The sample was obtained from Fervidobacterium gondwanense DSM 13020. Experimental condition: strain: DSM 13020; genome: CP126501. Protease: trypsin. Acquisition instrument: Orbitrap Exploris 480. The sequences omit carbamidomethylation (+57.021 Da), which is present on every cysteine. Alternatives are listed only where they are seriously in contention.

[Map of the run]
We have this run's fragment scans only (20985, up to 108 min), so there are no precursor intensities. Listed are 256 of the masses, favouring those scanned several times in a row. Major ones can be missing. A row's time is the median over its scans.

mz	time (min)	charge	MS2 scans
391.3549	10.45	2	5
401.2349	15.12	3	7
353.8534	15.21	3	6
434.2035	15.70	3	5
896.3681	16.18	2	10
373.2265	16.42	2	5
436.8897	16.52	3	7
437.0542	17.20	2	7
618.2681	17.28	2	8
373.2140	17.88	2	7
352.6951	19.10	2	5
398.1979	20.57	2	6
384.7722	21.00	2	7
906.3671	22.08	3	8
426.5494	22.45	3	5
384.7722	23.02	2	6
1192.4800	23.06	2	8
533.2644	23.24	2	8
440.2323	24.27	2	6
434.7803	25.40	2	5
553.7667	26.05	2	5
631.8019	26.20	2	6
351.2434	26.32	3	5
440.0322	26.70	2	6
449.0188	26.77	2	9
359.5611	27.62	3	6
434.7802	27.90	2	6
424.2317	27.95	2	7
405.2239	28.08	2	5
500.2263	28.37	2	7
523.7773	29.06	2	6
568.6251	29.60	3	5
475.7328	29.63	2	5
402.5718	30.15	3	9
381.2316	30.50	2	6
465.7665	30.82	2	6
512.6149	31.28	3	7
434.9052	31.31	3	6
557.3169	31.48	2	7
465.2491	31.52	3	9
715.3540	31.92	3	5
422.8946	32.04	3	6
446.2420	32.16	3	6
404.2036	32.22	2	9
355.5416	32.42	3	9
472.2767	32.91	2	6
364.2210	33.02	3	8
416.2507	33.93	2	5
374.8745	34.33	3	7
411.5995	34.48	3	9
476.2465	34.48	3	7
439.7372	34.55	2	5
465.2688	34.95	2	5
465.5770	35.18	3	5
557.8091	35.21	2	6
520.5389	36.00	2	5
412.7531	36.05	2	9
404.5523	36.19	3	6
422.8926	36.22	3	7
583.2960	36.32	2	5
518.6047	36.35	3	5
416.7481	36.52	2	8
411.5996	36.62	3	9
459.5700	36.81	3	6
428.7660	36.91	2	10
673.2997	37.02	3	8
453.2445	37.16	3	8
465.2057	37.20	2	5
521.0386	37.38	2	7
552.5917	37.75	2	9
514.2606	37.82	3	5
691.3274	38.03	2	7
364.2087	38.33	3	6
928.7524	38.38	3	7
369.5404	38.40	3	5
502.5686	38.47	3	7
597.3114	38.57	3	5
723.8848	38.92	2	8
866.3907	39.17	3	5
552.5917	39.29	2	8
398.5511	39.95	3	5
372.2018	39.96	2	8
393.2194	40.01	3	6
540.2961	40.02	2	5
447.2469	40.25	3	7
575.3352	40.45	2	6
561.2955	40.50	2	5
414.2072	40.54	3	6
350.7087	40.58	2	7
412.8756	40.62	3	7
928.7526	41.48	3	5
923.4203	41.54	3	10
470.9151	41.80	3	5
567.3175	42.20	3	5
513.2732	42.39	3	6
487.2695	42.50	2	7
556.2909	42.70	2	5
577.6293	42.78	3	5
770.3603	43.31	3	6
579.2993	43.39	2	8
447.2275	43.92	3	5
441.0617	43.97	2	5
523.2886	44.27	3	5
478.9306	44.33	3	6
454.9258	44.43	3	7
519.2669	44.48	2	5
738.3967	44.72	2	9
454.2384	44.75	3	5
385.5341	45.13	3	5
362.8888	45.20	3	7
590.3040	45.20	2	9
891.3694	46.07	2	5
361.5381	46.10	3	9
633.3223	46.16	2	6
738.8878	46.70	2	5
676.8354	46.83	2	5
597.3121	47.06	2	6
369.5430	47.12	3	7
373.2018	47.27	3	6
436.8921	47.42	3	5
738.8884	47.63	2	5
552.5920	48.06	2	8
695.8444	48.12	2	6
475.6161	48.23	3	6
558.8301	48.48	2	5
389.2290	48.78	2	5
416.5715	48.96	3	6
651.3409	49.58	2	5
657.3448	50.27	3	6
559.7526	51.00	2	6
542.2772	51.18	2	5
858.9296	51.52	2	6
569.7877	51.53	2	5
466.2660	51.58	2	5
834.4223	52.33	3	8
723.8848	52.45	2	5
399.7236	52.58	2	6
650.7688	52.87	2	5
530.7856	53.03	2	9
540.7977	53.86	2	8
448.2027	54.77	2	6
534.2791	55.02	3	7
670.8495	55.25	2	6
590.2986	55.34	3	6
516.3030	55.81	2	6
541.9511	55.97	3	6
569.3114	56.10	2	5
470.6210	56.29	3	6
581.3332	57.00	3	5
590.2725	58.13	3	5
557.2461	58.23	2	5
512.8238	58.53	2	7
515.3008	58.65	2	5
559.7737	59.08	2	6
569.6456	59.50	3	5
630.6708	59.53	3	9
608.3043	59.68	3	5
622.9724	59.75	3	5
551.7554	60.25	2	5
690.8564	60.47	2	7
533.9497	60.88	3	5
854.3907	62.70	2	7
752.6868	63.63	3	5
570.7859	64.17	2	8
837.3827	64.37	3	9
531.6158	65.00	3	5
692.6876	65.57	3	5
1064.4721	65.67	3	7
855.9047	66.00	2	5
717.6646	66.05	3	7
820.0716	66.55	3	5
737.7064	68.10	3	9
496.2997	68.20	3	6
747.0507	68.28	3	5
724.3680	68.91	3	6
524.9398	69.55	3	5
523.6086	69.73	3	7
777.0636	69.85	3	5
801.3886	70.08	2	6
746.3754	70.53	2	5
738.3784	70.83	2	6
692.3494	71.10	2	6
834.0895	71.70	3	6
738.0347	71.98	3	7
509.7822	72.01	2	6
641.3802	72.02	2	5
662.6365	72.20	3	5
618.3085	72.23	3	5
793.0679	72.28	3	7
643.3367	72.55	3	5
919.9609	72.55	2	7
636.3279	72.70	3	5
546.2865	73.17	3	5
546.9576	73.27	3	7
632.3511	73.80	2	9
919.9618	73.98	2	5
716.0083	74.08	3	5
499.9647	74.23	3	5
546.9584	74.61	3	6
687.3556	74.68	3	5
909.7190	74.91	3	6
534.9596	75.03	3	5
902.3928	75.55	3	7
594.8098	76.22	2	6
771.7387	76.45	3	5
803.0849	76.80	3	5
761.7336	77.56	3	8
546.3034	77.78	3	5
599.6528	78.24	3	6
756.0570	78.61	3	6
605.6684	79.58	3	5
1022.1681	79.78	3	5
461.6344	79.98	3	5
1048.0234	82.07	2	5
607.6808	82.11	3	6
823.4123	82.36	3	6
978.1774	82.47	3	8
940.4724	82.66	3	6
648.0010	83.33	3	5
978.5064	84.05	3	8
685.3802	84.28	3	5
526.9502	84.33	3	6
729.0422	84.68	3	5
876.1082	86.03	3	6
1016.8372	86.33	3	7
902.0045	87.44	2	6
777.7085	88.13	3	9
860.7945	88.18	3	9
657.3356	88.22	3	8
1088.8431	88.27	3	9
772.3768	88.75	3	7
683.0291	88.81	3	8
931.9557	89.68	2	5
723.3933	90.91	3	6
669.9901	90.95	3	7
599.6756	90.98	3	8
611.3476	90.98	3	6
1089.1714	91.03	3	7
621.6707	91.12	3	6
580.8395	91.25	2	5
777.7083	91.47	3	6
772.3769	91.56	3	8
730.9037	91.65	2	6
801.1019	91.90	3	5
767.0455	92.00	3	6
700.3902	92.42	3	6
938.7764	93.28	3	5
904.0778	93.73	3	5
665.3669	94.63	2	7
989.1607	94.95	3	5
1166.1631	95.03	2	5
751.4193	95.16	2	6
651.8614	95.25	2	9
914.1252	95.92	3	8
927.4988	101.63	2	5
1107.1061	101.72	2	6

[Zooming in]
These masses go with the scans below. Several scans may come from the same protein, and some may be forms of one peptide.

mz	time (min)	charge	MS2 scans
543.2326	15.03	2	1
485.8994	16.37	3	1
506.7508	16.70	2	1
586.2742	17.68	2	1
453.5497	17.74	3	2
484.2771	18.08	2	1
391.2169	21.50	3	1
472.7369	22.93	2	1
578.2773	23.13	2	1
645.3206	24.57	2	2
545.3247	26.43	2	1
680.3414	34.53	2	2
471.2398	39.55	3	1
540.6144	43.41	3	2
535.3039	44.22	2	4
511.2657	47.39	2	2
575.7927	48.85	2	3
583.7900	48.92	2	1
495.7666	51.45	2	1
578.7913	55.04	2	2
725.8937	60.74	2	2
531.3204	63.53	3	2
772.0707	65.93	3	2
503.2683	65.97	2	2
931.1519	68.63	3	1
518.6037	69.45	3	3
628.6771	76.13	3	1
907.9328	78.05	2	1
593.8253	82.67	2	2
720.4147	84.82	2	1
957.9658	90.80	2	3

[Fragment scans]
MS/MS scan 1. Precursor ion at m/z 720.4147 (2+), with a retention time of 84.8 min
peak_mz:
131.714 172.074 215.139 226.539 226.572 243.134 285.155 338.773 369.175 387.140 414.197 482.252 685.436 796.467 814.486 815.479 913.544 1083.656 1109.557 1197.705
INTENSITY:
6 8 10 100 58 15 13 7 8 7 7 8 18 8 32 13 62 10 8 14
Rank 1: LENGIVEAVINIR
Match probability: 99%
Other contenders: none
From: Succinyl-diaminopimelate desuccinylase (SAMN02745226_01024, A0A1M7SL52)
Marked peaks:
a2 215.139
b2 243.134
internal-NGI 285.155
b4 414.197
y6 685.436
y7-H2O 796.467
y7 814.486
y8 913.544
y10 1083.656
y11 1197.705

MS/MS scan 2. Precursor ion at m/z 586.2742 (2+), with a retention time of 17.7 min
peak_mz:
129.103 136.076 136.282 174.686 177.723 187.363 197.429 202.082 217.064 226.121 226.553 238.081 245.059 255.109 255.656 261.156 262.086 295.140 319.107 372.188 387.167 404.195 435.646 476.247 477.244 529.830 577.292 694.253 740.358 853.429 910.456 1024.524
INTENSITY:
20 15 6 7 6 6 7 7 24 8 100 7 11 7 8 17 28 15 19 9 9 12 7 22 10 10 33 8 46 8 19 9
Rank 1: M(ox)NGLYTSQNK
Match probability: 99%
Other contenders: none
From: Beta-glucosidase (SAMN02745226_00449, A0A1M7S474)
Marked peaks:
y1-H2O 129.103
Imm-Y 136.076
b2-NH3 245.059
b3-CH4SO 255.109
y2 261.156
b2 262.086
b3 319.107
y3-NH3 372.188
y4 476.247
y5 577.292
y6 740.358
y8 910.456

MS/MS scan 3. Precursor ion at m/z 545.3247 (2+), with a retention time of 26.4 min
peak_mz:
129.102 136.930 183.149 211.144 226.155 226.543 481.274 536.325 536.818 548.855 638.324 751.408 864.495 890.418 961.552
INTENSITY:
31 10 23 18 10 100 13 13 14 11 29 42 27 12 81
Rank 1: KPIISNVYR
Match probability: 99%
Other contenders: none
From: 4-hydroxy-tetrahydrodipicolinate reductase (SAMN02745226_00313, A0A1M7RXJ2)
Marked peaks:
internal-PI-CO 183.149
internal-PI 211.144
b2 226.155
y8++ 481.274
parent-H2O++ 536.325
parent-NH3++ 536.818
y5 638.324
y6 751.408
y7 864.495
y8 961.552

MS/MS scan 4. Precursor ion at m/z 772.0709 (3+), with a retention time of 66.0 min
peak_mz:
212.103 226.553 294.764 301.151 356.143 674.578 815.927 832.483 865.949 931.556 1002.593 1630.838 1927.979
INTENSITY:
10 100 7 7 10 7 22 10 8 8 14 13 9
Rank 1: AGTAANVVPEECIAVLETDKVK
Match probability: 60%
Other contenders: none
From: Succinyl-diaminopimelate desuccinylase (SAMN02745226_01024, A0A1M7SL52), if the peptide is right
Marked peaks:
b3-H2O 212.103
b4 301.151
y14++ 815.927
y7 832.483
y8 931.556
y9 1002.593
y14 1630.838

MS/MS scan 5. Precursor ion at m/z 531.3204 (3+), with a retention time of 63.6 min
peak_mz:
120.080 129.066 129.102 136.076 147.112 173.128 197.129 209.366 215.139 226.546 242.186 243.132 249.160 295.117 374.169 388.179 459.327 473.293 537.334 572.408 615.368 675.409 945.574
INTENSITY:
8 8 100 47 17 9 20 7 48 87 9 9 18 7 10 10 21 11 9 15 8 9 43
Rank 1: EIYLKPFEIAIKK
Match probability: 99%
Other contenders: none
From: Beta-glucosidase (SAMN02745226_00449, A0A1M7S474)
Marked peaks:
Imm-F 120.080
y1-H2O 129.102
Imm-Y 136.076
y1 147.112
a2 215.139
internal-LK 242.186
b2 243.132
internal-PFE 374.169
y4 459.327
y8++ 473.293
y9++ 537.334
y5 572.408
y11++ 675.409
y8 945.574

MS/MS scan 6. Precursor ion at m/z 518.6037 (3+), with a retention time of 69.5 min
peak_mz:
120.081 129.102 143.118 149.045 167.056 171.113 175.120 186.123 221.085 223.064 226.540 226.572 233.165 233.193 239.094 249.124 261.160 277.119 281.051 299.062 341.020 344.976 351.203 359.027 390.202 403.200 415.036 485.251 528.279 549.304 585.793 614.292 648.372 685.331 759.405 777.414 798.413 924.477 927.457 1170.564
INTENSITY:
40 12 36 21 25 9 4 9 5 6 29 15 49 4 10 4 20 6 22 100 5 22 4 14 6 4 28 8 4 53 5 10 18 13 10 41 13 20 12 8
Rank 1: GLNVDKELAEFYR
Match probability: 99%
Other contenders: none
From: Beta-glucosidase (SAMN02745226_00449, A0A1M7S474)
Marked peaks:
Imm-F 120.081
a2 143.118
b2 171.113
y1 175.120
y3 485.251
y8++ 528.279
y9++ 585.793
y4 614.292
y5 685.331
y6 798.413
y7 927.457
Another precursor seems to contribute: LFEVPTGFK (2+, m/z 519.29): b2 261.160, y3 351.203, b3 390.202, y5 549.304, y6 648.372, y7 777.414, y8 924.477

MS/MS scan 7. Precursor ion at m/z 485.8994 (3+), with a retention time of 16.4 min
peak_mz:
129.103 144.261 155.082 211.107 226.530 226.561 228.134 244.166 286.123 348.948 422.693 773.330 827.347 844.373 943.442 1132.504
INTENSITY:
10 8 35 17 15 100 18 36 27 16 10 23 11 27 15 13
Rank 1: VQPGMVAGCNHSAK
Match probability: 90%
Other contenders: none
From: 4-hydroxy-tetrahydrodipicolinate reductase (SAMN02745226_00313, A0A1M7RXJ2)
Marked peaks:
y1-H2O 129.103
b2-NH3 211.107
b2 228.134
internal-PGM 286.123
y8++ 422.693
y7 773.330
y8-NH3 827.347
y8 844.373
y9 943.442

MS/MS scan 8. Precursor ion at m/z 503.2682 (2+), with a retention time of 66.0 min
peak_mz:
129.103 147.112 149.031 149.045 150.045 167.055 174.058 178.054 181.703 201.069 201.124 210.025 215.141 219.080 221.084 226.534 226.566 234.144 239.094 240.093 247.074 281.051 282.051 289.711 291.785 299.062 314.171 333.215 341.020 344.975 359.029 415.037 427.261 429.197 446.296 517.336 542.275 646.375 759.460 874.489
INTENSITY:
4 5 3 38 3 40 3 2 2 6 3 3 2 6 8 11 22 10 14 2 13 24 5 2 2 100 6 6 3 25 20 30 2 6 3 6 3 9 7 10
Rank 1: MDIEALVSK
Match probability: 99%
Other contenders: none
From: Beta-glucosidase (SAMN02745226_00449, A0A1M7S474)
Marked peaks:
y1-H2O 129.103
y1 147.112
y4-NH3++ 215.141
a2 219.080
y2 234.144
b2 247.074
y3 333.215
y4 446.296
y5 517.336
y6 646.375
y7 759.460
y8 874.489

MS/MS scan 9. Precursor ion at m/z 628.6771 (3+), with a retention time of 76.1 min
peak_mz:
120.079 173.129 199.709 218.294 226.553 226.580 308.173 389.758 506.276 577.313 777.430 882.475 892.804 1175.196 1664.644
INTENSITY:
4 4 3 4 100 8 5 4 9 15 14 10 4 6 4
Rank 1: GTIVGHIGFPQSIAMISR
Match probability: 60%
Other contenders: none
From: 4-hydroxy-tetrahydrodipicolinate reductase (SAMN02745226_00313, A0A1M7RXJ2), if the peptide is right
Marked peaks:
Imm-F 120.079
internal-GHI 308.173
y4 506.276
y5 577.313
y7 777.430
b9 882.475

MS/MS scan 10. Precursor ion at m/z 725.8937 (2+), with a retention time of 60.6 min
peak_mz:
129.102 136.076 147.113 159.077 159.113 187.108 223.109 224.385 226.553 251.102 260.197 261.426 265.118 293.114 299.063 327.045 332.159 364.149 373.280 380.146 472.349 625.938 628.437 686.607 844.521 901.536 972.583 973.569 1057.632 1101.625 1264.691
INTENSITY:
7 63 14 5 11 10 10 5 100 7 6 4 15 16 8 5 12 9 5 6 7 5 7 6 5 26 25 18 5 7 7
Rank 1: VSYEAGSEGVVLLK
Match probability: 99%
Other contenders: none
From: Beta-glucosidase (SAMN02745226_00449, A0A1M7S474)
Marked peaks:
y1-H2O 129.102
Imm-Y 136.076
y1 147.113
a2 159.113
b2 187.108
internal-SY-CO 223.109
internal-SY 251.102
y2 260.197
internal-YE-CO 265.118
internal-YE 293.114
b3-H2O 332.159
internal-YEA 364.149
y3 373.280
internal-SYE 380.146
y4 472.349
y6 628.437
y8 844.521
y9 901.536
y10 972.583
y11 1101.625
y12 1264.691

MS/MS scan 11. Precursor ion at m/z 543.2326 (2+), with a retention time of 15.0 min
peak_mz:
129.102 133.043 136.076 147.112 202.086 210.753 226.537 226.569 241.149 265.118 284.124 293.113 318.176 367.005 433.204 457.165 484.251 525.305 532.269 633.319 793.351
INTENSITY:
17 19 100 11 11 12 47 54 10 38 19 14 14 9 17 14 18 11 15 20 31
Rank 1: YECTVDGNK
Match probability: 99%
Other contenders: none
From: Succinyl-diaminopimelate desuccinylase (SAMN02745226_01024, A0A1M7SL52)
Marked peaks:
y1-H2O 129.102
Imm-C(cam) 133.043
Imm-Y 136.076
y1 147.112
a2 265.118
b2 293.113
y3 318.176
y4 433.204
y5 532.269
y6 633.319
y7 793.351

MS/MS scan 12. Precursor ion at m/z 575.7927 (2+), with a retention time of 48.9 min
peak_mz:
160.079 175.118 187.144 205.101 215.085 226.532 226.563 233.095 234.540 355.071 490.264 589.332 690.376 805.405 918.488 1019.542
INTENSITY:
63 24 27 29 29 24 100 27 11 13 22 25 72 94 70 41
Rank 1: MTIDTVVSER
Match probability: 99%
Other contenders: none
From: Beta-glucosidase (SAMN02745226_00449, A0A1M7S474)
Marked peaks:
y1 175.118
a2 205.101
b2-H2O 215.085
b2 233.095
y4 490.264
y5 589.332
y6 690.376
y7 805.405
y8 918.488
y9 1019.542

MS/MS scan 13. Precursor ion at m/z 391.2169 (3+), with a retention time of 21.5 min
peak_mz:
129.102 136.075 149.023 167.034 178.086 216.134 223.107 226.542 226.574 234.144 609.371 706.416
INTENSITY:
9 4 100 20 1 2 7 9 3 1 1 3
Rank 1: SYSKPLYVSK
Match probability: 90%
Other contenders: none
From: Succinyl-diaminopimelate desuccinylase (SAMN02745226_01024, A0A1M7SL52)
Marked peaks:
y1-H2O 129.102
Imm-Y 136.075
y2-H2O 216.134
a2 223.107
y2 234.144
y5 609.371
y6 706.416

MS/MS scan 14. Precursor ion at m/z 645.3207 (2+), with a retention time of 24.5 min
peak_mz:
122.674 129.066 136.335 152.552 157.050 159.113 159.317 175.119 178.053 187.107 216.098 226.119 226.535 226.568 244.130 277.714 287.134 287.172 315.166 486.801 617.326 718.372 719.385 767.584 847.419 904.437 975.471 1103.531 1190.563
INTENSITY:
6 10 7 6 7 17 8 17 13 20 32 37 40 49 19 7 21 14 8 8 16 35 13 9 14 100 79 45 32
Rank 1: VSGAAGETAEIER
Match probability: 99%
Other contenders: none
From: Beta-glucosidase (SAMN02745226_00449, A0A1M7S474)
Marked peaks:
internal-GA 129.066
a2 159.113
y1 175.119
b2 187.107
internal-SGA 216.098
b3-H2O 226.119
b3 244.130
y2-NH3 287.134
a4 287.172
b4 315.166
y5 617.326
y6 718.372
y7 847.419
y8 904.437
y9 975.471
y11 1103.531
y12 1190.563

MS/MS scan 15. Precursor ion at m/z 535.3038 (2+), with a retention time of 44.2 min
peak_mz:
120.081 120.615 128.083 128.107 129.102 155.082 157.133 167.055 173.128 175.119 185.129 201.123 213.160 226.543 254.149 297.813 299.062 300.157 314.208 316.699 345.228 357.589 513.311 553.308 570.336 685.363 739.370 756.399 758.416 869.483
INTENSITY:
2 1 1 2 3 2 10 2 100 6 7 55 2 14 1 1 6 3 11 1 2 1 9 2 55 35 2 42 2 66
Rank 1: TVLADGPAGLR
Match probability: 99%
Other contenders: none
From: Beta-glucosidase (SAMN02745226_00449, A0A1M7S474)
Marked peaks:
internal-GP 155.082
internal-LA-CO 157.133
a2 173.128
y1 175.119
internal-LA 185.129
b2 201.123
internal-VL 213.160
internal-LAD 300.157
b3 314.208
y3 345.228
y5 513.311
y6-NH3 553.308
y6 570.336
y7 685.363
y8-NH3 739.370
y8 756.399
y9 869.483

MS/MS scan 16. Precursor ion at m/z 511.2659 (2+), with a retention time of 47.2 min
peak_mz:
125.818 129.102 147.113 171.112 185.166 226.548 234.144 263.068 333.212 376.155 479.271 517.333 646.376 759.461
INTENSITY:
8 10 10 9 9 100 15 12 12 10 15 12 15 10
Against scan 8, this peptide measures about 16.00 Da heavier. Recurring here: that scan's y1, y2, y3, y5, y6 and y7. Shifted by that mass: that scan's b2 to 263.068.
Rank 1: M(ox)DIEALVSK
Match probability: 99%
Other contenders: none
From: Beta-glucosidase (SAMN02745226_00449, A0A1M7S474)
Marked peaks:
y1-H2O 129.102
y1 147.113
y2 234.144
b2 263.068
y3 333.212
b3 376.155
y5 517.333
y6 646.376
y7 759.461

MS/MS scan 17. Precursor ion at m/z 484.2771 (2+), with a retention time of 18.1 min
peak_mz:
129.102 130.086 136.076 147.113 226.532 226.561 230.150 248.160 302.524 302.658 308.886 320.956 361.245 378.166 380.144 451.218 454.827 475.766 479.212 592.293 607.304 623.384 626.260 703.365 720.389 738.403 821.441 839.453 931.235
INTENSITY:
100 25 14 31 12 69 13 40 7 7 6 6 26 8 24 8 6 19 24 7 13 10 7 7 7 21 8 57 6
Rank 1: KTDYVITK
Match probability: 99%
Other contenders: none
From: Beta-glucosidase (SAMN02745226_00449, A0A1M7S474)
Marked peaks:
y1-H2O 129.102
y1-NH3 130.086
Imm-Y 136.076
y1 147.113
b2 230.150
y2 248.160
y3 361.245
internal-DYV 378.166
internal-TDY 380.144
parent-NH3++ 475.766
internal-TDYV 479.212
b5 607.304
y5 623.384
b6-NH3 703.365
b6 720.389
y6 738.403
b7 821.441
y7 839.453

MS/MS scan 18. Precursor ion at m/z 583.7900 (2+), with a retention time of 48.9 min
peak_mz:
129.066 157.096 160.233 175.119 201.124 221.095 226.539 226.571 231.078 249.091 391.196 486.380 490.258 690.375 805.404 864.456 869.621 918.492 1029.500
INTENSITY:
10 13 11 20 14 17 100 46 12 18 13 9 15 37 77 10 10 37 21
Against scan 12, this peptide measures about 15.99 Da heavier. Recurring here: scan 12's y1, y4, y6, y7 and y8. Shifted by that mass: that scan's b2 to 249.091.
Rank 1: M(ox)TIDTVVSER
Match probability: 99%
Other contenders: none
From: Beta-glucosidase (SAMN02745226_00449, A0A1M7S474)
Marked peaks:
y1 175.119
internal-TV 201.124
a2 221.095
b2-H2O 231.078
b2 249.091
y3 391.196
y4 490.258
y6 690.375
y7 805.404
y8 918.492

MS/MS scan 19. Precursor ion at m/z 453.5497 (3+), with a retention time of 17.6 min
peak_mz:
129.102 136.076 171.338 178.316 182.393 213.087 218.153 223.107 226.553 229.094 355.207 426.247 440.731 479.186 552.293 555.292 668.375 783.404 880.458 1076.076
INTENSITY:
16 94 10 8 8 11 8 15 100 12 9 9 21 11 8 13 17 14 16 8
Rank 1: YSNNPDLEAHAK
Match probability: 99%
Other contenders: none
From: Beta-glucosidase (SAMN02745226_00449, A0A1M7S474)
Marked peaks:
y1-H2O 129.102
Imm-Y 136.076
internal-PD 213.087
y2 218.153
a2 223.107
internal-NN 229.094
y3 355.207
y4 426.247
y8++ 440.731
b4 479.186
y5 555.292
y6 668.375
y7 783.404
y8 880.458

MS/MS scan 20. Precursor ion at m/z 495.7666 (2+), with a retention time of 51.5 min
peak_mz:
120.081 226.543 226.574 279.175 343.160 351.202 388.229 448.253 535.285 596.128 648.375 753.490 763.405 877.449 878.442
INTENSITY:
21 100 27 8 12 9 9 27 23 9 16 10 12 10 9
Rank 1: INDLSPFGK
Match probability: 99%
Other contenders: none
From: 4-hydroxy-tetrahydrodipicolinate reductase (SAMN02745226_00313, A0A1M7RXJ2)
Marked peaks:
Imm-F 120.081
b3 343.160
y3 351.202
y4 448.253
y5 535.285
y6 648.375
y7 763.405
y8 877.449

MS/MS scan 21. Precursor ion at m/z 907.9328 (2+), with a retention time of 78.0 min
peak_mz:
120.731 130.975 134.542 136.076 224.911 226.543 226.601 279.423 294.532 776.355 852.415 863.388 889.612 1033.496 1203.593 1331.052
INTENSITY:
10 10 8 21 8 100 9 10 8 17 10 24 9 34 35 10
Rank 1: DYYGIGLGISGQDDVSR
Match probability: 90%
Other contenders: none
From: Succinyl-diaminopimelate desuccinylase (SAMN02745226_01024, A0A1M7SL52)
Marked peaks:
Imm-Y 136.076
y7 776.355
y8 863.388
y10 1033.496
y12 1203.593

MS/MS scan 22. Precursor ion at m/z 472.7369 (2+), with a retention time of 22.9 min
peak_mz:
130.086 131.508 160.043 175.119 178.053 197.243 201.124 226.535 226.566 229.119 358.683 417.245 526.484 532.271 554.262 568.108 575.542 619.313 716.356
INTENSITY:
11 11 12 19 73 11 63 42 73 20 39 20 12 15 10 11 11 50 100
Rank 1: unidentified

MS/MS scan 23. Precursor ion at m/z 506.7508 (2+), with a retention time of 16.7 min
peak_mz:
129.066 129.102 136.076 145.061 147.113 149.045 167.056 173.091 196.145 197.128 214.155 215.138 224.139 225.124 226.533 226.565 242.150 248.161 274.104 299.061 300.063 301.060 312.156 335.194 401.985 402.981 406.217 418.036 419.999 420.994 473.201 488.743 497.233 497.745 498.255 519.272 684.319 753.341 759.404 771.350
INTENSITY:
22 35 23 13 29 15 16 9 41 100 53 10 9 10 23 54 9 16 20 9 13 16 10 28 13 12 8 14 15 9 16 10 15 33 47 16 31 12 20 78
Rank 1: QISGEYSTK
Match probability: 99%
Other contenders: none
From: Succinyl-diaminopimelate desuccinylase (SAMN02745226_01024, A0A1M7SL52)
Marked peaks:
y1-H2O 129.102
Imm-Y 136.076
internal-SG 145.061
y1 147.113
a2 214.155
b2-H2O 224.139
b2-NH3 225.124
b2 242.150
y2 248.161
internal-SGE 274.104
b3-NH3 312.156
y3 335.194
b5-H2O 497.233
parent-H2O++ 497.745
y4 498.255
y6 684.319
y7-H2O 753.341
y7 771.350

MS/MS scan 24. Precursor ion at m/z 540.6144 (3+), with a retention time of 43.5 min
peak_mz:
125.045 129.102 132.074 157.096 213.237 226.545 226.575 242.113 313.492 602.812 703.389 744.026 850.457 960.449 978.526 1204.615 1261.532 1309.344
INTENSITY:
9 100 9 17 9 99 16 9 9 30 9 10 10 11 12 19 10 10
Rank 1: GVGTTPEQFEEGLKK
Match probability: 90%
Other contenders: none
From: 4-hydroxy-tetrahydrodipicolinate reductase (SAMN02745226_00313, A0A1M7RXJ2)
Marked peaks:
a2 129.102
b2 157.096
y10++ 602.812
y6 703.389
y7 850.457
y8 978.526
y10 1204.615

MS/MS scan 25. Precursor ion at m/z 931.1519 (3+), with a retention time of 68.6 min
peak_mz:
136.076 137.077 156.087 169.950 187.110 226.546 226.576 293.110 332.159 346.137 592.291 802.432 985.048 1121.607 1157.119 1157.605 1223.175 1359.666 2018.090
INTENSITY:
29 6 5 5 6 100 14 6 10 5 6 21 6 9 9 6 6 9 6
Rank 1: VSYEAGSEGVVLLKNDNTLPINETTK
Match probability: 90%
Other contenders: none
From: Beta-glucosidase (SAMN02745226_00449, A0A1M7S474)
Marked peaks:
Imm-Y 136.076
b2 187.110
b3-H2O 332.159
y5 592.291
y7 802.432
y18++ 985.048
y21++ 1121.607
y22++ 1157.119
b22++ 1157.605
y12 1359.666

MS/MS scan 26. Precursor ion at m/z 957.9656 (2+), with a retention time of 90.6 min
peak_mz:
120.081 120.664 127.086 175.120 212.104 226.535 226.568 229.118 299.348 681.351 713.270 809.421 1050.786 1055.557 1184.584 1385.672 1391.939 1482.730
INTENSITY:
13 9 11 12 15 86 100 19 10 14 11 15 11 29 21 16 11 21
Rank 1: IDFGPNSEVFQTLYER
Match probability: 99%
Other contenders: none
From: Succinyl-diaminopimelate desuccinylase (SAMN02745226_01024, A0A1M7SL52)
Marked peaks:
Imm-F 120.081
y1 175.120
b2 229.118
y5 681.351
y6 809.421
y8 1055.557
y9 1184.584
y11 1385.672
y12 1482.730

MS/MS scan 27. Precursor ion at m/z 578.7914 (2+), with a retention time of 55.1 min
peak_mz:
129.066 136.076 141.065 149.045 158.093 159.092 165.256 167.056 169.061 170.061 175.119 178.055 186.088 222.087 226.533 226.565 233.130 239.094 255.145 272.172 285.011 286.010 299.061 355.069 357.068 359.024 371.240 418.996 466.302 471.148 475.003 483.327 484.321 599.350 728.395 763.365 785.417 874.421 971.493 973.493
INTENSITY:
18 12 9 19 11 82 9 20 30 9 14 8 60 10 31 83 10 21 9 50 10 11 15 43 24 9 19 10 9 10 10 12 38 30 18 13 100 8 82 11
Rank 1: GQWGEDIVPR
Match probability: 99%
Other contenders: none
From: Beta-glucosidase (SAMN02745226_00449, A0A1M7S474)
Marked peaks:
a2 158.093
Imm-W 159.092
b2-NH3 169.061
y1 175.119
b2 186.088
y2-NH3 255.145
y2 272.172
y3 371.240
y4 484.321
y5 599.350
y6 728.395
y7 785.417
y8 971.493

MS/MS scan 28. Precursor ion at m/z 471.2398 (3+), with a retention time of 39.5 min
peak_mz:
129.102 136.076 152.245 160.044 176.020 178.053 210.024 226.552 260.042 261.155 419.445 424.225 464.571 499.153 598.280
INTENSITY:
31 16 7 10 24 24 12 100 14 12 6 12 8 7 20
Rank 1: AKPWTVMSSYNK
Match probability: 90%
Other contenders: none
From: Beta-glucosidase (SAMN02745226_00449, A0A1M7S474)
Marked peaks:
y1-H2O 129.102
Imm-Y 136.076
y2 261.155
y3 424.225
y5 598.280

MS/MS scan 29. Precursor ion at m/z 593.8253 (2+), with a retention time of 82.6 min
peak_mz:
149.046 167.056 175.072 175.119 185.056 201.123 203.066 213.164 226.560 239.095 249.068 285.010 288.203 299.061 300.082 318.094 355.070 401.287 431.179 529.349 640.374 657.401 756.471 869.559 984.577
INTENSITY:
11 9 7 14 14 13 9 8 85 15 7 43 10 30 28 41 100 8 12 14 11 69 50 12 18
Rank 1: DSDLVQQLLR
Match probability: 99%
Other contenders: none
From: Succinyl-diaminopimelate desuccinylase (SAMN02745226_01024, A0A1M7SL52)
Marked peaks:
a2 175.072
y1 175.119
b2-H2O 185.056
b2 203.066
y2 288.203
b3-H2O 300.082
b3 318.094
y3 401.287
b4 431.179
y4 529.349
y5-NH3 640.374
y5 657.401
y6 756.471
y7 869.559
y8 984.577

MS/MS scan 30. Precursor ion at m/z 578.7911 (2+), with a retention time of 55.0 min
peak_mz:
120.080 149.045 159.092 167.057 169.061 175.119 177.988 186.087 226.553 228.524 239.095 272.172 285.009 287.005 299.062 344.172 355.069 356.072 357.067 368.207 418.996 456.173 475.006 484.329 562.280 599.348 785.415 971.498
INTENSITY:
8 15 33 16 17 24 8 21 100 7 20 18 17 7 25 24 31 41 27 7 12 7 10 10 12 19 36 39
The same precursor as scan 27 and at about the same time. The peaks in common include scan 27's b2, y1, y2, y4, y5, y7 and y8.
Rank 1: GQWGEDIVPR
Match probability: 99%
Other contenders: none
From: Beta-glucosidase (SAMN02745226_00449, A0A1M7S474)
Marked peaks:
Imm-W 159.092
b2-NH3 169.061
y1 175.119
b2 186.087
y2 272.172
a3 344.172
y4 484.329
y5 599.348
y7 785.415
y8 971.498

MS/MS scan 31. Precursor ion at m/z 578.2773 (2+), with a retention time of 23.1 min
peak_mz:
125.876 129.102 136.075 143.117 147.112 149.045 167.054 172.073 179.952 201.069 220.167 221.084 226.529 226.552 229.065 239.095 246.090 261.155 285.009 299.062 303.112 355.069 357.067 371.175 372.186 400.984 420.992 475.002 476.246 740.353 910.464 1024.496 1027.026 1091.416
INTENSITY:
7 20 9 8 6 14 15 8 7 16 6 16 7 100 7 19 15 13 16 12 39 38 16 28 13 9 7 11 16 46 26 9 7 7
Compared with scan 2, this peptide measures about 15.99 Da lighter. The peaks in common include scan 2's y2, y4, y6 and y8. Shifted by that mass: that scan's b2 to 246.090, b3 to 303.112.
Rank 1: MNGLYTSQNK
Match probability: 99%
Other contenders: none
From: Beta-glucosidase (SAMN02745226_00449, A0A1M7S474)
Marked peaks:
y1-H2O 129.102
Imm-Y 136.075
y1 147.112
b2-NH3 229.065
b2 246.090
y2 261.155
b3 303.112
y3-NH3 372.186
y4 476.246
y6 740.353
y8 910.464
y9 1024.496

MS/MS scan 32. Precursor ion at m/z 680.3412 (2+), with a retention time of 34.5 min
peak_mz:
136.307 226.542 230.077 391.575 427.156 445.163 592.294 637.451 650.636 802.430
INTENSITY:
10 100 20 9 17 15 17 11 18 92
Rank 1: NDNTLPINETTK
Match probability: 90%
Other contenders: none
From: Beta-glucosidase (SAMN02745226_00449, A0A1M7S474)
Marked peaks:
b2 230.077
b4-H2O 427.156
b4 445.163
y5 592.294
y7 802.430

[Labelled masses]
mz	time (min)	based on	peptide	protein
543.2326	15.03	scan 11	YECTVDGNK	Succinyl-diaminopimelate desuccinylase (A0A1M7SL52)
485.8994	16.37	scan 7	VQPGMVAGCNHSAK	4-hydroxy-tetrahydrodipicolinate reductase (A0A1M7RXJ2)
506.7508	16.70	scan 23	QISGEYSTK	Succinyl-diaminopimelate desuccinylase (A0A1M7SL52)
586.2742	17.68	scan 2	M(ox)NGLYTSQNK	Beta-glucosidase (A0A1M7S474)
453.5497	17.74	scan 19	YSNNPDLEAHAK	Beta-glucosidase (A0A1M7S474)
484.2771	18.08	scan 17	KTDYVITK	Beta-glucosidase (A0A1M7S474)
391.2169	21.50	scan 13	SYSKPLYVSK	Succinyl-diaminopimelate desuccinylase (A0A1M7SL52)
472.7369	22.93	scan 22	not assigned	-
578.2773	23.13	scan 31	MNGLYTSQNK	Beta-glucosidase (A0A1M7S474)
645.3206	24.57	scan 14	VSGAAGETAEIER	Beta-glucosidase (A0A1M7S474)
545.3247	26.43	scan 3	KPIISNVYR	4-hydroxy-tetrahydrodipicolinate reductase (A0A1M7RXJ2)
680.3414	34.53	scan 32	NDNTLPINETTK	Beta-glucosidase (A0A1M7S474)
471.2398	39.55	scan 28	AKPWTVMSSYNK	Beta-glucosidase (A0A1M7S474)
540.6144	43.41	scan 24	GVGTTPEQFEEGLKK	4-hydroxy-tetrahydrodipicolinate reductase (A0A1M7RXJ2)
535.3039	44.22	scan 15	TVLADGPAGLR	Beta-glucosidase (A0A1M7S474)
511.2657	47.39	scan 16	M(ox)DIEALVSK	Beta-glucosidase (A0A1M7S474)
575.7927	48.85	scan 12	MTIDTVVSER	Beta-glucosidase (A0A1M7S474)
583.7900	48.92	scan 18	M(ox)TIDTVVSER	Beta-glucosidase (A0A1M7S474)
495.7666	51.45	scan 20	INDLSPFGK	4-hydroxy-tetrahydrodipicolinate reductase (A0A1M7RXJ2)
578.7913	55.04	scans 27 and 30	GQWGEDIVPR	Beta-glucosidase (A0A1M7S474)
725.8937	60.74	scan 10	VSYEAGSEGVVLLK	Beta-glucosidase (A0A1M7S474)
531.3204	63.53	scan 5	EIYLKPFEIAIKK	Beta-glucosidase (A0A1M7S474)
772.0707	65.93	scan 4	AGTAANVVPEECIAVLETDKVK (uncertain)	Succinyl-diaminopimelate desuccinylase (A0A1M7SL52), if the peptide is right
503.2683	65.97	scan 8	MDIEALVSK	Beta-glucosidase (A0A1M7S474)
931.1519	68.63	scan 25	VSYEAGSEGVVLLKNDNTLPINETTK	Beta-glucosidase (A0A1M7S474)
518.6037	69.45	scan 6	GLNVDKELAEFYR	Beta-glucosidase (A0A1M7S474)
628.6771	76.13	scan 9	GTIVGHIGFPQSIAMISR (uncertain)	4-hydroxy-tetrahydrodipicolinate reductase (A0A1M7RXJ2), if the peptide is right
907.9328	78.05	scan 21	DYYGIGLGISGQDDVSR	Succinyl-diaminopimelate desuccinylase (A0A1M7SL52)
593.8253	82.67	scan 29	DSDLVQQLLR	Succinyl-diaminopimelate desuccinylase (A0A1M7SL52)
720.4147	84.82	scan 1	LENGIVEAVINIR	Succinyl-diaminopimelate desuccinylase (A0A1M7SL52)
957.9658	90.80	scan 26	IDFGPNSEVFQTLYER	Succinyl-diaminopimelate desuccinylase (A0A1M7SL52)

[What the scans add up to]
- Scans 1, 11, 13, 21, 23, 26 and 29: 7 peptides of Succinyl-diaminopimelate desuccinylase (SAMN02745226_01024, A0A1M7SL52). These scans cover residues 198-206, 248-256, 288-303, 307-323, 334-346 and 373-392 of its 463 residues. Scan 4 may belong here too.
- Scans 2, 5, 6, 8, 10, 12, 14, 15, 16, 17, 18, 19, 25, 27, 28, 30, 31 and 32: 14 peptides of Beta-glucosidase (SAMN02745226_00449, A0A1M7S474). These scans cover residues 1-9, 35-47, 53-63, 174-183, 187-221, 314-351, 388-400 and 408-425 of its 712 residues.
- Scans 3, 7, 20 and 24: 4 peptides of 4-hydroxy-tetrahydrodipicolinate reductase (SAMN02745226_00313, A0A1M7RXJ2). These scans cover residues 160-168, 175-189, 221-229 and 236-249 of its 336 residues. Scan 9 may belong here too.